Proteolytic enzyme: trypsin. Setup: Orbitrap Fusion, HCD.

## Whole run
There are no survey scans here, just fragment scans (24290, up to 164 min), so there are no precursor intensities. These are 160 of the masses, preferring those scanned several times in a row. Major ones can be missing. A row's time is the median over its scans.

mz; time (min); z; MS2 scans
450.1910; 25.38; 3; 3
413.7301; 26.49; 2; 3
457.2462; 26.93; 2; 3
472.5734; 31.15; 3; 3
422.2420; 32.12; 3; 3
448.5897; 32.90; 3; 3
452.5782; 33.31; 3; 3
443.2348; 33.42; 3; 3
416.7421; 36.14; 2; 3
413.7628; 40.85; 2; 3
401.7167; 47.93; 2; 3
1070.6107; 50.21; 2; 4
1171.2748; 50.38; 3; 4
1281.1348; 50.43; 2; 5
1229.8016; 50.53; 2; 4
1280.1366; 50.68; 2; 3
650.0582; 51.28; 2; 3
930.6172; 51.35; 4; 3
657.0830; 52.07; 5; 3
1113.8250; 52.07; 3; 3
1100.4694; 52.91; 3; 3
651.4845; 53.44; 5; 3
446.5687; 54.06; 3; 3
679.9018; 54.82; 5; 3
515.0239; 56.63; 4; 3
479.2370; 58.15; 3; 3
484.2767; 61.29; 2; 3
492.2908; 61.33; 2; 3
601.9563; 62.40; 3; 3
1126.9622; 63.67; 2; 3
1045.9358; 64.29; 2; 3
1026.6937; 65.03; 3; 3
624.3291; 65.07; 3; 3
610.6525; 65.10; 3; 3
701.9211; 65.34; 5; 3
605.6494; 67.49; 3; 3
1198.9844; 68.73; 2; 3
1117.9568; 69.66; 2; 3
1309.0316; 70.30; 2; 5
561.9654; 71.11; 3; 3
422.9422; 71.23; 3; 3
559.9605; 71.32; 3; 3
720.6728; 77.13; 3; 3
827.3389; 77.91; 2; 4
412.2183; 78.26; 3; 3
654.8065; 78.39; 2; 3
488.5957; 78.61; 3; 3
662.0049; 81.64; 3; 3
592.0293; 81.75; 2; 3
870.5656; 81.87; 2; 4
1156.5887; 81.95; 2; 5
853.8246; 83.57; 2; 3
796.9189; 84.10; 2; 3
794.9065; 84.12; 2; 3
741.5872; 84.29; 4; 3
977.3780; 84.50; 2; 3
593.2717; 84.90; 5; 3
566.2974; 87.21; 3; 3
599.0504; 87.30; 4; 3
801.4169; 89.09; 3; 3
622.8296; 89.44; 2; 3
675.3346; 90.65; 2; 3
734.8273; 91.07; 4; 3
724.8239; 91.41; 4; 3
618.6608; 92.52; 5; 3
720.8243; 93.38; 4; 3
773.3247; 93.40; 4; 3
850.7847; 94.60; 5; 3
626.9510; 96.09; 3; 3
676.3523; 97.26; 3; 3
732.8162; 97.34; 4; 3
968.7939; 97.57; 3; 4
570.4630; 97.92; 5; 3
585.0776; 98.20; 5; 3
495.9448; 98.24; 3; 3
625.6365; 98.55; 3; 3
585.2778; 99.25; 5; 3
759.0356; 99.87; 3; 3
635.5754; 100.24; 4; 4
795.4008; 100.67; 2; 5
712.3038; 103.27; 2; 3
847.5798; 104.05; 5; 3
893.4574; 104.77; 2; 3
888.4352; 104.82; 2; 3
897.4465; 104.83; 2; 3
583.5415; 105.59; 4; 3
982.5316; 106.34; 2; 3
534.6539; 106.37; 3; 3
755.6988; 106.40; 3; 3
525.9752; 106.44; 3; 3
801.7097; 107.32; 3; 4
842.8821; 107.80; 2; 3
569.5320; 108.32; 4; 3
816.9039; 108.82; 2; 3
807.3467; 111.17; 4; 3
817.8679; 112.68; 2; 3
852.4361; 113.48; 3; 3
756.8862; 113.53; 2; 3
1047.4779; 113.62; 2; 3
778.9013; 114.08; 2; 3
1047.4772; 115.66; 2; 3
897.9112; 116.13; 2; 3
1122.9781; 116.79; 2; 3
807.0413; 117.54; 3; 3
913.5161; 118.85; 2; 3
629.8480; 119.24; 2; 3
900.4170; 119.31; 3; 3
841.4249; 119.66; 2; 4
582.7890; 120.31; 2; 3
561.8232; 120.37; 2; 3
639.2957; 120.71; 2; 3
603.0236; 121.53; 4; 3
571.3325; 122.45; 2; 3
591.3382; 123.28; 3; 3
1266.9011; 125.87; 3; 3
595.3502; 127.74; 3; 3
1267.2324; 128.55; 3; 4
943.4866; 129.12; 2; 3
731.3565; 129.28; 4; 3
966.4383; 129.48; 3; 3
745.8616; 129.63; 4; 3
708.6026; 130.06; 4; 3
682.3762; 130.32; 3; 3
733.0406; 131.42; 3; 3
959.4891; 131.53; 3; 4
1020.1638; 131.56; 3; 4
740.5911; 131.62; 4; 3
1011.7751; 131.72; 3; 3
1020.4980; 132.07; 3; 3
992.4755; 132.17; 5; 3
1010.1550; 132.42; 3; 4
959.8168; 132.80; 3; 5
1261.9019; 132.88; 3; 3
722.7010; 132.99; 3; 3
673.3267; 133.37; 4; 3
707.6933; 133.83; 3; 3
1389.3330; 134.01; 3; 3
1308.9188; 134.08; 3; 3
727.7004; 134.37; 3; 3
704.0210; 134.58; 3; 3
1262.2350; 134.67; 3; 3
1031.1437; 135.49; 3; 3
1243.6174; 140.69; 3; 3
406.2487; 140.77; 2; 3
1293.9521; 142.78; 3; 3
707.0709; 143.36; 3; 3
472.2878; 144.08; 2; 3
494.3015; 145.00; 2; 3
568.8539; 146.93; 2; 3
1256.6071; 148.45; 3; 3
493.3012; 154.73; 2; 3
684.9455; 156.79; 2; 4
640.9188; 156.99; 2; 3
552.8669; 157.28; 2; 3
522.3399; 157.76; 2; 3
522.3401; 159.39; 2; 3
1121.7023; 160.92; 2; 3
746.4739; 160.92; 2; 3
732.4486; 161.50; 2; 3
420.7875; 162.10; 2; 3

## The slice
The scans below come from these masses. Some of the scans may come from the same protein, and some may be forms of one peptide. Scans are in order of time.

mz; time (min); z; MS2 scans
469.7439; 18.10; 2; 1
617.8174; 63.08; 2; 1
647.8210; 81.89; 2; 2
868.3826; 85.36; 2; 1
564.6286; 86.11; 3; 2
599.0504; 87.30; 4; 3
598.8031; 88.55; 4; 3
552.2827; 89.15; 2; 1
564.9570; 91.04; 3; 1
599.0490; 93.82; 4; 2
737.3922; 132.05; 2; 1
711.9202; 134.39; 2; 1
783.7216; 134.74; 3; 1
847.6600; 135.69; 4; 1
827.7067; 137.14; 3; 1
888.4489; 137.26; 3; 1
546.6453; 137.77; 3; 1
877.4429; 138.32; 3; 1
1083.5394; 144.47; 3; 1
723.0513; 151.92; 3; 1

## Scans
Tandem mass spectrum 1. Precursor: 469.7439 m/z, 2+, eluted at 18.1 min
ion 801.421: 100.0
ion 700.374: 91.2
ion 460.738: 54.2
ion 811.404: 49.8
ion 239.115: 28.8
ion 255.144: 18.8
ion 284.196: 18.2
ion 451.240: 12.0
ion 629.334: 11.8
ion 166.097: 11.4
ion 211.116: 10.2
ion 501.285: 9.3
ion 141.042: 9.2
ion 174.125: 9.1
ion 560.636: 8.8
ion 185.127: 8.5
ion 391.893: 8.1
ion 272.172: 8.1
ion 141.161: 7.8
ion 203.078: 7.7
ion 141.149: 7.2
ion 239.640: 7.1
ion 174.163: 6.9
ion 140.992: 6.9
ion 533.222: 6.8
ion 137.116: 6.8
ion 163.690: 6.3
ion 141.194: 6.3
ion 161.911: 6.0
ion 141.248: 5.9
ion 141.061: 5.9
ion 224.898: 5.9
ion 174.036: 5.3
Annotation: [(272.17, "y2"), (629.33, "y5"), (700.37, "y6"), (801.42, "y7"), (239.12, "b2"), (255.14, "y2-NH3"), (211.12, "a2"), (460.74, "parent-H2O 2+")]
Likeliest peptide: HTAQTQPR
Confidence: 99%
Next best: none close

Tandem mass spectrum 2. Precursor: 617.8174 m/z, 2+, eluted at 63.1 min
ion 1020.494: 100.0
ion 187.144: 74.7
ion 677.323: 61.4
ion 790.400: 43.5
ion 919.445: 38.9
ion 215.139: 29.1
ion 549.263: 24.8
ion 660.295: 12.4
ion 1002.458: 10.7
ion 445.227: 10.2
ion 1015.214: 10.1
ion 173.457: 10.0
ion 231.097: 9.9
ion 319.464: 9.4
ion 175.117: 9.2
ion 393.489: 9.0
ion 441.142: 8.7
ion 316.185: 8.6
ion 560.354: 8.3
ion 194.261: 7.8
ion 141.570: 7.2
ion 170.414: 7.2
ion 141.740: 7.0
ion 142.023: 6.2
Annotation: [(175.12, "y1"), (549.26, "y5"), (677.32, "y6"), (790.40, "y7"), (919.45, "y8"), (1020.49, "y9"), (215.14, "b2"), (316.19, "b3"), (445.23, "b4"), (660.30, "y6-NH3"), (187.14, "a2"), (231.10, "int TE")]
Likeliest peptide: TLTEIQSTADR
Confidence: 99%
Next best: none close

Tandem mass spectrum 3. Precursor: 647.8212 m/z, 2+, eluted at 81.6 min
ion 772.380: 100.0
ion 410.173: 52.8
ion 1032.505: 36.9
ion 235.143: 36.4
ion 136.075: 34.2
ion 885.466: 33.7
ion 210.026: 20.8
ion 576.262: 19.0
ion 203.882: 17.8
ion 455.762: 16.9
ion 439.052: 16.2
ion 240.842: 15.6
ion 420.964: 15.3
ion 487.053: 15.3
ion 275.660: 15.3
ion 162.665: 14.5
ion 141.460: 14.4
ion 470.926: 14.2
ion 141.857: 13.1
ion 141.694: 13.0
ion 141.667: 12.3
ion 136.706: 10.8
Annotation: [(576.26, "y5"), (772.38, "y7"), (885.47, "y8"), (1032.51, "y9"), (410.17, "b3"), (235.14, "a2"), (136.08, "Y immonium")]
Likeliest peptide: YVM[Oxidation]LPVADQDK
Confidence: 90%
Next best: none close

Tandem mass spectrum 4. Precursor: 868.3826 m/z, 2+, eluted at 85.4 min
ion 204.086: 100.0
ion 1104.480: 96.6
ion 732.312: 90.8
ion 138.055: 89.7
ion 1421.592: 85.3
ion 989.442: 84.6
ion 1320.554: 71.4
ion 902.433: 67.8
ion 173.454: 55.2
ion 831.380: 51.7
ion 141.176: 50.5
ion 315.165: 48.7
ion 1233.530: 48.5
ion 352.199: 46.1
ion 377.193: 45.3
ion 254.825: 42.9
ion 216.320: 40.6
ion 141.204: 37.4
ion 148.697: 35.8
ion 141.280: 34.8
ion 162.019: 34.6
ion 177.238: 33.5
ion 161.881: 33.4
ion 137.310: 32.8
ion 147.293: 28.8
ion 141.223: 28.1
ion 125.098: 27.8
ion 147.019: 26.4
Annotation: [(732.31, "y5"), (831.38, "y6"), (902.43, "y7"), (989.44, "y8"), (1104.48, "y9"), (1233.53, "y10"), (1320.55, "y11"), (1421.59, "y12"), (315.17, "b3")]
Likeliest peptide: SNLTSEDSAVYYC[Carbamidomethyl]AR
Confidence: 99%
Next best: none close

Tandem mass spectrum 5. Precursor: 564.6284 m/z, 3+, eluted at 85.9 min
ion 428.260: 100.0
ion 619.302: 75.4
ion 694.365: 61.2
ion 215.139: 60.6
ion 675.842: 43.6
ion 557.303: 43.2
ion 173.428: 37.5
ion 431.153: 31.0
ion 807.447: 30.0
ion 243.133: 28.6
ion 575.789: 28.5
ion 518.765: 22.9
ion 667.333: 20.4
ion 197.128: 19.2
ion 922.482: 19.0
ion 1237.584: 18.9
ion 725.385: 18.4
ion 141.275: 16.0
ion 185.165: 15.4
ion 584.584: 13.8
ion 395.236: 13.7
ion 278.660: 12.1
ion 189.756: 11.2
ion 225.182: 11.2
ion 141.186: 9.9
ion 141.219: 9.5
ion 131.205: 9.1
Annotation: [(428.26, "y4"), (557.30, "y5"), (694.37, "y6"), (807.45, "y7"), (922.48, "y8"), (518.77, "y9 2+"), (575.79, "y10 2+"), (1237.58, "y11"), (619.30, "y11 2+"), (675.84, "y12 2+"), (725.39, "y13 2+"), (243.13, "b2"), (667.33, "y12-NH3 2+"), (215.14, "a2"), (431.15, "int SNND")]
Likeliest peptide: ELVLSNNDLHEPGVR
Confidence: 99%
Next best: none close

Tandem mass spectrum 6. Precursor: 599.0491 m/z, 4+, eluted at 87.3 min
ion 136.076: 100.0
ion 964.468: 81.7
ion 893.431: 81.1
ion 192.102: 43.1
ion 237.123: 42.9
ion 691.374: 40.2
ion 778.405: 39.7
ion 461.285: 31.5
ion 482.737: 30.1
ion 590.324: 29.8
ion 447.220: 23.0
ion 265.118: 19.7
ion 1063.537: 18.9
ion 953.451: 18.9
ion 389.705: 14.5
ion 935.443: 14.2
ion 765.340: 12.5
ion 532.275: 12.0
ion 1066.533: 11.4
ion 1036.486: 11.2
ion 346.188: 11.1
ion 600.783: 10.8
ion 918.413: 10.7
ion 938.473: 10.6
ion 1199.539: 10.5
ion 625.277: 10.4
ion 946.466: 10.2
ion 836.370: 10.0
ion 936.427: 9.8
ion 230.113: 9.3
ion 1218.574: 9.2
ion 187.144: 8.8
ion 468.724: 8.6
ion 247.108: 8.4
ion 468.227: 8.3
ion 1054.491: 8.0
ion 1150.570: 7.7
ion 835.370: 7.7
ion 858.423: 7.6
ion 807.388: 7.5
Annotation: [(461.29, "y4"), (590.32, "y5"), (691.37, "y6"), (346.19, "y6 2+"), (778.41, "y7"), (389.71, "y7 2+"), (893.43, "y8"), (447.22, "y8 2+"), (964.47, "y9"), (482.74, "y9 2+"), (1063.54, "y10"), (532.28, "y10 2+"), (858.42, "y16 2+"), (265.12, "b2"), (946.47, "y9-H2O"), (247.11, "b2-H2O"), (1199.54, "b10-H2O"), (237.12, "a2"), (230.11, "int TQ"), (136.08, "Y immonium")]
Likeliest peptide: YTQVWSHDVTIVAN[Deamidated]STEASRK
Confidence: 90%
Next best: none close

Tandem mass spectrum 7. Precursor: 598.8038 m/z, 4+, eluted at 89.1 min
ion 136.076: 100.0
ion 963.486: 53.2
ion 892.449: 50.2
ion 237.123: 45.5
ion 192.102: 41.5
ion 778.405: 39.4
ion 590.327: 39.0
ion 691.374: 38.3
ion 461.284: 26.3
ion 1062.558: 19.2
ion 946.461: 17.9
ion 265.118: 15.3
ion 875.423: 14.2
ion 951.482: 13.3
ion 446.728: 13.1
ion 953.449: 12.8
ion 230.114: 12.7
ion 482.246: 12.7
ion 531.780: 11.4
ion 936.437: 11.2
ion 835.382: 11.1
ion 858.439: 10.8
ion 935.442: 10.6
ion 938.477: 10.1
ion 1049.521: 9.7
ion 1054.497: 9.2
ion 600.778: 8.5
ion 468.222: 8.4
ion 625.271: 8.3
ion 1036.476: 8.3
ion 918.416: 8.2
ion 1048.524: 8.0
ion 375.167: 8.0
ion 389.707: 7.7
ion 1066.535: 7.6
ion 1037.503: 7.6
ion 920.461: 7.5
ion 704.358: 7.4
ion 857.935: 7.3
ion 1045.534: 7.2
Relative to scan 6, this peptide measures about 0.98 Da lighter. Recurring here: scan 6's b2, y4, y5, y6, y7 and y7 2+. Moved by the same mass, divided by the ion's charge: that scan's y8 to 892.45, y8 2+ to 446.73, y9 to 963.49, y9 2+ to 482.25, y10 to 1062.56.
Annotation: [(461.28, "y4"), (590.33, "y5"), (691.37, "y6"), (778.41, "y7"), (389.71, "y7 2+"), (892.45, "y8"), (446.73, "y8 2+"), (963.49, "y9"), (482.25, "y9 2+"), (1062.56, "y10"), (531.78, "y10 2+"), (857.94, "y16 2+"), (265.12, "b2"), (875.42, "y8-NH3"), (946.46, "y9-NH3"), (1045.53, "y10-NH3"), (375.17, "b3-H2O"), (237.12, "a2"), (230.11, "int TQ"), (136.08, "Y immonium"), (858.44, "y16 2+ M+1")]
Likeliest peptide: YTQVWSHDVTIVANSTEASRK
Confidence: 90%
Next best: none close

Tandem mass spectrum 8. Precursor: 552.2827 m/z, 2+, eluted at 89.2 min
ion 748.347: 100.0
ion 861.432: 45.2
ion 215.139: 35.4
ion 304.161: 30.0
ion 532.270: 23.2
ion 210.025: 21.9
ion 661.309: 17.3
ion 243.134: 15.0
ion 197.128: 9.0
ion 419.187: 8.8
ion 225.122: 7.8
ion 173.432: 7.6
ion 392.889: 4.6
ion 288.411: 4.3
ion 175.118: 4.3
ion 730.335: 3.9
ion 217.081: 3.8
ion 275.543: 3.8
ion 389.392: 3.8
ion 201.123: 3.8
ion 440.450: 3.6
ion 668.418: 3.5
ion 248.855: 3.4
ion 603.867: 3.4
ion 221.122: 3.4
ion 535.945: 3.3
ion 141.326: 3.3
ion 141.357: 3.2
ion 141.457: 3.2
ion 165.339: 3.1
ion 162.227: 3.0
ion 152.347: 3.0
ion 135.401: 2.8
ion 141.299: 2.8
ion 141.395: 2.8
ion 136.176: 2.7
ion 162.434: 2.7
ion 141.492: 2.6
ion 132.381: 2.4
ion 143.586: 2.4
Annotation: [(175.12, "y1"), (304.16, "y2"), (419.19, "y3"), (532.27, "y4"), (661.31, "y5"), (748.35, "y6"), (861.43, "y7"), (243.13, "b2"), (730.34, "y6-H2O"), (225.12, "b2-H2O"), (215.14, "a2"), (201.12, "int IS"), (217.08, "int SE")]
Likeliest peptide: ELISELDER
Confidence: 99%
Next best: none close

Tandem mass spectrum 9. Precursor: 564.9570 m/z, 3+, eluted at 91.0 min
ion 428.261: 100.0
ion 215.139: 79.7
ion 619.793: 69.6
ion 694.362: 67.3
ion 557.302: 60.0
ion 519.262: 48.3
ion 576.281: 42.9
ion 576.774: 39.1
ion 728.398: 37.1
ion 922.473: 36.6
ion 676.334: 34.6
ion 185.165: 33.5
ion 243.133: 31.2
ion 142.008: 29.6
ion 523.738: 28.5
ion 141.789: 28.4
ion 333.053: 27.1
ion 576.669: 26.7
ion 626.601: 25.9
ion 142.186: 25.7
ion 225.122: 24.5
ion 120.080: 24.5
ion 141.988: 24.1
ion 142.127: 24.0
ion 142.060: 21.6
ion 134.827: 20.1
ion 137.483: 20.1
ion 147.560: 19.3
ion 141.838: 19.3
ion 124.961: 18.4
Against scan 5, the neutral mass is about 0.99 Da heavier. Shared peaks include that scan's b2, y4, y5, y6 and y8. Moved by the same mass, divided by the ion's charge: that scan's y9 2+ to 519.26, y10 2+ to 576.28, y11 2+ to 619.79, y12 2+ to 676.33.
Annotation: [(428.26, "y4"), (557.30, "y5"), (694.36, "y6"), (922.47, "y8"), (519.26, "y9 2+"), (576.28, "y10 2+"), (619.79, "y11 2+"), (676.33, "y12 2+"), (243.13, "b2"), (225.12, "b2-H2O"), (215.14, "a2")]
Likeliest peptide: ELVLSNN[Deamidated]DLHEPGVR
Confidence: 80%
Next best: ELVLSN[Deamidated]NDLHEPGVR (20%)

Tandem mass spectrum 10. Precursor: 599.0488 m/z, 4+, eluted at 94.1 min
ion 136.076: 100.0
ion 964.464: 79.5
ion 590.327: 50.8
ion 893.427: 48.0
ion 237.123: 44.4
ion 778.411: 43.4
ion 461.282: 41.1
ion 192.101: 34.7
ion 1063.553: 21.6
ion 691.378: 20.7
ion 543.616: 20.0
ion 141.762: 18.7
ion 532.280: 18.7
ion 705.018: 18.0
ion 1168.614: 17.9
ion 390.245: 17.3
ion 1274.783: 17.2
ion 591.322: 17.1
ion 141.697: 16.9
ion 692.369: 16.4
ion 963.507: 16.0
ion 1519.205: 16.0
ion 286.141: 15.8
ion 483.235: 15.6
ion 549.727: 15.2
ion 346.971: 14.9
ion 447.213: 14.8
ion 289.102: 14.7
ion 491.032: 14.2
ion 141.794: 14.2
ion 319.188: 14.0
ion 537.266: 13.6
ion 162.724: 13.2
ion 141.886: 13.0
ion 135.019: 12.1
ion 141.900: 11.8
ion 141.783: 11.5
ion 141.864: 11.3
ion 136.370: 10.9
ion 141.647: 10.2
The same precursor as scan 6, but 7 min later. Recurring here: that scan's y5, y6, y7, y8, y8 2+, y9, y10 and y10 2+.
Annotation: [(390.25, "y3"), (461.28, "y4"), (590.33, "y5"), (691.38, "y6"), (778.41, "y7"), (893.43, "y8"), (447.21, "y8 2+"), (964.46, "y9"), (1063.55, "y10"), (532.28, "y10 2+"), (543.62, "y15 3+"), (237.12, "a2"), (286.14, "int VAN[Deamidated]"), (136.08, "Y immonium")]
Likeliest peptide: YTQVWSHDVTIVAN[Deamidated]STEASRK
Confidence: 90%
Next best: none close

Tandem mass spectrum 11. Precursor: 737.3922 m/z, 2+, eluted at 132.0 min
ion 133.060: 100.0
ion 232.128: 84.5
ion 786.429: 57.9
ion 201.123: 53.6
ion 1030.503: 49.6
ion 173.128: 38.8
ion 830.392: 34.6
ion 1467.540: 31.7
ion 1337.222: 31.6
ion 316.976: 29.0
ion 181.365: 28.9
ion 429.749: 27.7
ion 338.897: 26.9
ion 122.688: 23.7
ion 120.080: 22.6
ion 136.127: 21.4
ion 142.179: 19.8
Annotation: [(133.06, "y1"), (232.13, "y2"), (201.12, "b2"), (786.43, "b8"), (1030.50, "b10"), (173.13, "a2")]
Likeliest peptide: SLVATSQVEDLVVN
Confidence: 90%
Next best: none close

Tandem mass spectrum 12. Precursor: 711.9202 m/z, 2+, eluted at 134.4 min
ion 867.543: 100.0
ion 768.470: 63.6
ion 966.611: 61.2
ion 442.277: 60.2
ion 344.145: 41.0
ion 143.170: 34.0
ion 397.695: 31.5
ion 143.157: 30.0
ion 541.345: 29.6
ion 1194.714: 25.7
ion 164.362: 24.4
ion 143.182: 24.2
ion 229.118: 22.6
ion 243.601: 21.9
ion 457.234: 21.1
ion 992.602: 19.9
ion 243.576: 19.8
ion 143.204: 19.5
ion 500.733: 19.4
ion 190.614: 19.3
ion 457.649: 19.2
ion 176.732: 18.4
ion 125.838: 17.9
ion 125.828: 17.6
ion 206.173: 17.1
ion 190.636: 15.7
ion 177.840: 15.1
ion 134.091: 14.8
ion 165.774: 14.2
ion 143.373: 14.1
Annotation: [(442.28, "y4"), (541.35, "y5"), (768.47, "y7"), (867.54, "y8"), (966.61, "y9"), (1194.71, "y11"), (229.12, "b2"), (344.15, "b3"), (457.23, "b4")]
Likeliest peptide: VEDLVVNLVPLGR
Confidence: 99%
Next best: none close

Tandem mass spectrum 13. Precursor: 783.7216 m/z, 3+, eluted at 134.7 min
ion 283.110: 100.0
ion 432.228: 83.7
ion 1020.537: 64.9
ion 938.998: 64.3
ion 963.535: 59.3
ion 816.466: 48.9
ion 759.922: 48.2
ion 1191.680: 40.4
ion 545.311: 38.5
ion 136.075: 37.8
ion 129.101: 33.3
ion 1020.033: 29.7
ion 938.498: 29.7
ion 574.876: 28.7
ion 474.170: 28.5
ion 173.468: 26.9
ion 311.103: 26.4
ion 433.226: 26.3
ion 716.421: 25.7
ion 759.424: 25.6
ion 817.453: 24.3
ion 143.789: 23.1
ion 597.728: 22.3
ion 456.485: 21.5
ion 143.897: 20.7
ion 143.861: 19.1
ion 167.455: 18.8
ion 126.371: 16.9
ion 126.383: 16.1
Annotation: [(432.23, "y4"), (545.31, "y5"), (816.47, "y8"), (963.54, "y9"), (759.42, "y14 2+"), (938.50, "y18 2+"), (1020.03, "y19 2+"), (311.10, "b2"), (474.17, "b3"), (129.10, "y1-H2O"), (283.11, "a2"), (136.08, "Y immonium"), (939.00, "y18 2+ M+1"), (1020.54, "y19 2+ M+1")]
Likeliest peptide: M[Oxidation]YYSGVDPTKDIFTGLIGPMK
Confidence: 90%
Next best: none close

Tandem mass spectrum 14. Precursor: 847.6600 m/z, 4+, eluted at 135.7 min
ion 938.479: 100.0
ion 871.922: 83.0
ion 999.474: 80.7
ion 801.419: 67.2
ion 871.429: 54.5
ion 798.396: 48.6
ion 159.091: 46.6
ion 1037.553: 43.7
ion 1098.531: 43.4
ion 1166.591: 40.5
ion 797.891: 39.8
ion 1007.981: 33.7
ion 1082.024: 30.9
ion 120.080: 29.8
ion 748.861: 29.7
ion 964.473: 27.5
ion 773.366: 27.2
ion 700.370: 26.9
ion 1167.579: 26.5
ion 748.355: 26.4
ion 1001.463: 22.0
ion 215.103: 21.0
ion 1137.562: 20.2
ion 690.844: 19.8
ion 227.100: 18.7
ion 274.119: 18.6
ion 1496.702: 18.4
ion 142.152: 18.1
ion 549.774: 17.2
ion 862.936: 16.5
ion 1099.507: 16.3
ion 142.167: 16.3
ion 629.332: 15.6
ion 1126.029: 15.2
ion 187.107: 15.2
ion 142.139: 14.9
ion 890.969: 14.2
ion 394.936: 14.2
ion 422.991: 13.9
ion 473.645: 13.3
Relative to scan 1, this peptide measures about 2449.14 Da heavier. Shared peaks include that scan's y5, y6 and y7.
Annotation: [(629.33, "y5"), (700.37, "y6"), (801.42, "y7"), (938.48, "y8"), (1037.55, "y9"), (1166.59, "y10"), (690.84, "y12 2+"), (748.36, "y13 2+"), (797.89, "y14 2+"), (871.43, "y15 2+"), (964.47, "y16 2+"), (1007.98, "y17 2+"), (215.10, "b2"), (773.37, "b7"), (999.47, "b9"), (1098.53, "b10"), (549.77, "b10 2+"), (187.11, "a2"), (274.12, "int SW"), (120.08, "F immonium"), (159.09, "W immonium"), (748.86, "y13 2+ M+1"), (798.40, "y14 2+ M+1")]
Likeliest peptide: VDISKDDPEVQFSWFVDDVEVHTAQTQPR
Confidence: 99%
Next best: none close

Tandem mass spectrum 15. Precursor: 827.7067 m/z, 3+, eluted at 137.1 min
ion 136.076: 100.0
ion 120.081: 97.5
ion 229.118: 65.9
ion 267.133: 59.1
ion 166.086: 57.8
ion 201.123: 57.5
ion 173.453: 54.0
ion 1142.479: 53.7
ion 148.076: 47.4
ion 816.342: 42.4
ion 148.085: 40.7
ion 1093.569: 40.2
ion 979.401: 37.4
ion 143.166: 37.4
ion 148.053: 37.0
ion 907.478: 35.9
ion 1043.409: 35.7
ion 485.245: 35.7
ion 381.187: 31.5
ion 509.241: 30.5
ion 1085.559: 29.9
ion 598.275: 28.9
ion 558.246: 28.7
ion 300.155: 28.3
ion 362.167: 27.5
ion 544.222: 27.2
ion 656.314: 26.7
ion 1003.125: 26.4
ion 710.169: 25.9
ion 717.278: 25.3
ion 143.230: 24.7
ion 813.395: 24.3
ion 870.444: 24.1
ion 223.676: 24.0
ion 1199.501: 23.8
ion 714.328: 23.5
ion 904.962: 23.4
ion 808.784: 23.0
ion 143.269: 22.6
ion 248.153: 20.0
Annotation: [(166.09, "y1"), (267.13, "y2"), (229.12, "b2"), (300.16, "b3"), (544.22, "b5"), (714.33, "b7"), (813.40, "b8"), (148.08, "y1-H2O"), (509.24, "y4-H2O"), (201.12, "a2"), (362.17, "int PYT"), (381.19, "int GSHV"), (120.08, "F immonium"), (136.08, "Y immonium")]
Likeliest peptide: VEAEDLGVYYC[Carbamidomethyl]FQGSHVPYTF
Confidence: 90%
Next best: none close

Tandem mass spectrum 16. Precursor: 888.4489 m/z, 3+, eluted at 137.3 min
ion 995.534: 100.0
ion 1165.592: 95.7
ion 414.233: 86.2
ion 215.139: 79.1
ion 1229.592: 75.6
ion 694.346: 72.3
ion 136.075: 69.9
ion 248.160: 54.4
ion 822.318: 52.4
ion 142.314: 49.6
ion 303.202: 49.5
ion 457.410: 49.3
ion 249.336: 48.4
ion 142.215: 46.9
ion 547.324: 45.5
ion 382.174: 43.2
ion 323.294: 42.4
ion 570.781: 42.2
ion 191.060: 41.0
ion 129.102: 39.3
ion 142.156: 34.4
Annotation: [(248.16, "y2"), (547.32, "y4"), (694.35, "y5"), (995.53, "y8"), (1229.59, "y10"), (215.14, "b2"), (414.23, "b4"), (129.10, "y1-H2O"), (1165.59, "y10-CH4SO")]
Likeliest peptide: LTAQPAPSPEDLTLSM[Oxidation]STIM[Oxidation]WLTK
Confidence: 90%
Next best: none close

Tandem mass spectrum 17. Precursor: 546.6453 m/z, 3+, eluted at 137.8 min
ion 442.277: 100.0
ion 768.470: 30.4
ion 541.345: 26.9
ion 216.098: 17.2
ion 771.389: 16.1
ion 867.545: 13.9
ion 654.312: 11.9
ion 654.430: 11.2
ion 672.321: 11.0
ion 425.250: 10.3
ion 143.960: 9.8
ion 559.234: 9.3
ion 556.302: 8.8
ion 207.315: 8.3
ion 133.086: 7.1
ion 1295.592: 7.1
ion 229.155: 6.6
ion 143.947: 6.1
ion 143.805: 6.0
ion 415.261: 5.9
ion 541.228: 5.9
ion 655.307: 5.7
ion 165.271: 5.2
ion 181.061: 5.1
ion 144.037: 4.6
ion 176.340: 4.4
Compared with scan 12, the neutral mass is about 215.09 Da heavier. The peaks in common include scan 12's y4, y5, y7 and y8. Shifted by that mass: that scan's b3 to 559.23 (b5 here), b4 to 672.32 (b6 here).
Annotation: [(442.28, "y4"), (541.35, "y5"), (654.43, "y6"), (768.47, "y7"), (867.55, "y8"), (216.10, "b2"), (559.23, "b5"), (672.32, "b6"), (771.39, "b7"), (425.25, "y4-NH3"), (541.23, "b5-H2O"), (654.31, "b6-H2O")]
Likeliest peptide: SQVEDLVVNLVPLGR
Confidence: 99%
Next best: none close

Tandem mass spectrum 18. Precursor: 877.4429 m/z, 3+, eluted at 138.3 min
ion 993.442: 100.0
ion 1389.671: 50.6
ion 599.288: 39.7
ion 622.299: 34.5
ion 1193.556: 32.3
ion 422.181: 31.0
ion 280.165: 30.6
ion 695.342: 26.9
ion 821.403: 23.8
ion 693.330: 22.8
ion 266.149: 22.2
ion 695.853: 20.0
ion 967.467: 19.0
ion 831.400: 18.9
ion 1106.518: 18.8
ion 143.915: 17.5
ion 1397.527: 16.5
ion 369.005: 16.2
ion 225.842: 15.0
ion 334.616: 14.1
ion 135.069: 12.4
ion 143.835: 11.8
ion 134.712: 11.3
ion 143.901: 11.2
Annotation: [(422.18, "y3"), (622.30, "y5"), (693.33, "y6"), (821.40, "y7"), (993.44, "y9"), (1106.52, "y10"), (1193.56, "y11"), (1389.67, "y13"), (695.34, "y13 2+"), (831.40, "b7")]
Likeliest peptide: [Acetyl]-DIVMTQTPLSLPVSLGDQASISC[Carbamidomethyl]R
Confidence: 90%
Next best: none close

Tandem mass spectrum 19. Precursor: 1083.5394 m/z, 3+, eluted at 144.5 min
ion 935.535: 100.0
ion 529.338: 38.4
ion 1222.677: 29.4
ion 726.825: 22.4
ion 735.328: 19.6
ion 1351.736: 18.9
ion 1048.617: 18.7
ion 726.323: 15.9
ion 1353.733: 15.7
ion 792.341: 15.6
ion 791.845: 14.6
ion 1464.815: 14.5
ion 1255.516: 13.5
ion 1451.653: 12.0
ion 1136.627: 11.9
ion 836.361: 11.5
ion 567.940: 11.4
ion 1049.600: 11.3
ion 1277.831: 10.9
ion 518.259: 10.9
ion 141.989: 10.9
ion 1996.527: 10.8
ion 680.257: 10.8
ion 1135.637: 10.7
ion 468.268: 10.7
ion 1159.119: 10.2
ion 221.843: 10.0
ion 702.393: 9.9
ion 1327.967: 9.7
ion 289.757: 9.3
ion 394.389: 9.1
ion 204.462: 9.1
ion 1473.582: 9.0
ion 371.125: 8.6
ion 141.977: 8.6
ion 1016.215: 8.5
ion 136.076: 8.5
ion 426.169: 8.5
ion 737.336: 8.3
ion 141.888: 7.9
Annotation: [(529.34, "y5"), (935.54, "y9"), (468.27, "y9 2+"), (1048.62, "y10"), (1135.64, "y11"), (1222.68, "y12"), (1351.74, "y13"), (1464.82, "y14"), (1255.52, "b12"), (426.17, "b5-H2O"), (1451.65, "b14-H2O"), (136.08, "Y immonium")]
Likeliest peptide: GGVDDEM[Oxidation]TLSAYITMALLESSLPATHPVVSK
Confidence: 85%
Next best: none close

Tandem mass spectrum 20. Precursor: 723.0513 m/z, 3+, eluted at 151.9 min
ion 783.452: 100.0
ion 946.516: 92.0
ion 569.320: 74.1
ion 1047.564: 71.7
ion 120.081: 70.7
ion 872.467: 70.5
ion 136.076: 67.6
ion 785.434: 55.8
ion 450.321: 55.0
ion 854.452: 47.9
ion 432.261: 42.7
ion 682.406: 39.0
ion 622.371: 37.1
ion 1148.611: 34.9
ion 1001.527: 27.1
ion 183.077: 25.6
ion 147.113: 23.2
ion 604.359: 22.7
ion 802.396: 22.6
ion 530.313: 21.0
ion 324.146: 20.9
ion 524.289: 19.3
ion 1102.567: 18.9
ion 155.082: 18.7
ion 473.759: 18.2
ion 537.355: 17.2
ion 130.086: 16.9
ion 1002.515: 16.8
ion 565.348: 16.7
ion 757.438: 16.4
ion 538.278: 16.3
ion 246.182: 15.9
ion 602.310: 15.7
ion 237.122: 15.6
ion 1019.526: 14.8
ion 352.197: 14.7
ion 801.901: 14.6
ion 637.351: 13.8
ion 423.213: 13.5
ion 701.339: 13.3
Annotation: none made
Likeliest peptide: no reliable match

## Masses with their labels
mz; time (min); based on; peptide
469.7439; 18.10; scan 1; HTAQTQPR
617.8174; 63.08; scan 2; TLTEIQSTADR
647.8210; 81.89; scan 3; YVM[Oxidation]LPVADQDK
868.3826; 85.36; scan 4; SNLTSEDSAVYYC[Carbamidomethyl]AR
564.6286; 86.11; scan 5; ELVLSNNDLHEPGVR
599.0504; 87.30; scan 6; YTQVWSHDVTIVAN[Deamidated]STEASRK
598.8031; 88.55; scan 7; YTQVWSHDVTIVANSTEASRK
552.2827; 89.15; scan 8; ELISELDER
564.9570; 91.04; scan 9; ELVLSNN[Deamidated]DLHEPGVR (site uncertain)
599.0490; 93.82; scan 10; YTQVWSHDVTIVAN[Deamidated]STEASRK
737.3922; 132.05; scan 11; SLVATSQVEDLVVN
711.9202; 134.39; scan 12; VEDLVVNLVPLGR
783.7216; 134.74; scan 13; M[Oxidation]YYSGVDPTKDIFTGLIGPMK
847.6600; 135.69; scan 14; VDISKDDPEVQFSWFVDDVEVHTAQTQPR
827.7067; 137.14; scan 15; VEAEDLGVYYC[Carbamidomethyl]FQGSHVPYTF
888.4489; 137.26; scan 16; LTAQPAPSPEDLTLSM[Oxidation]STIM[Oxidation]WLTK
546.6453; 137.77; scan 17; SQVEDLVVNLVPLGR
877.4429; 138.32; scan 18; [Acetyl]-DIVMTQTPLSLPVSLGDQASISC[Carbamidomethyl]R
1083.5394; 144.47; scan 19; GGVDDEM[Oxidation]TLSAYITMALLESSLPATHPVVSK
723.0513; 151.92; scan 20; unlabelled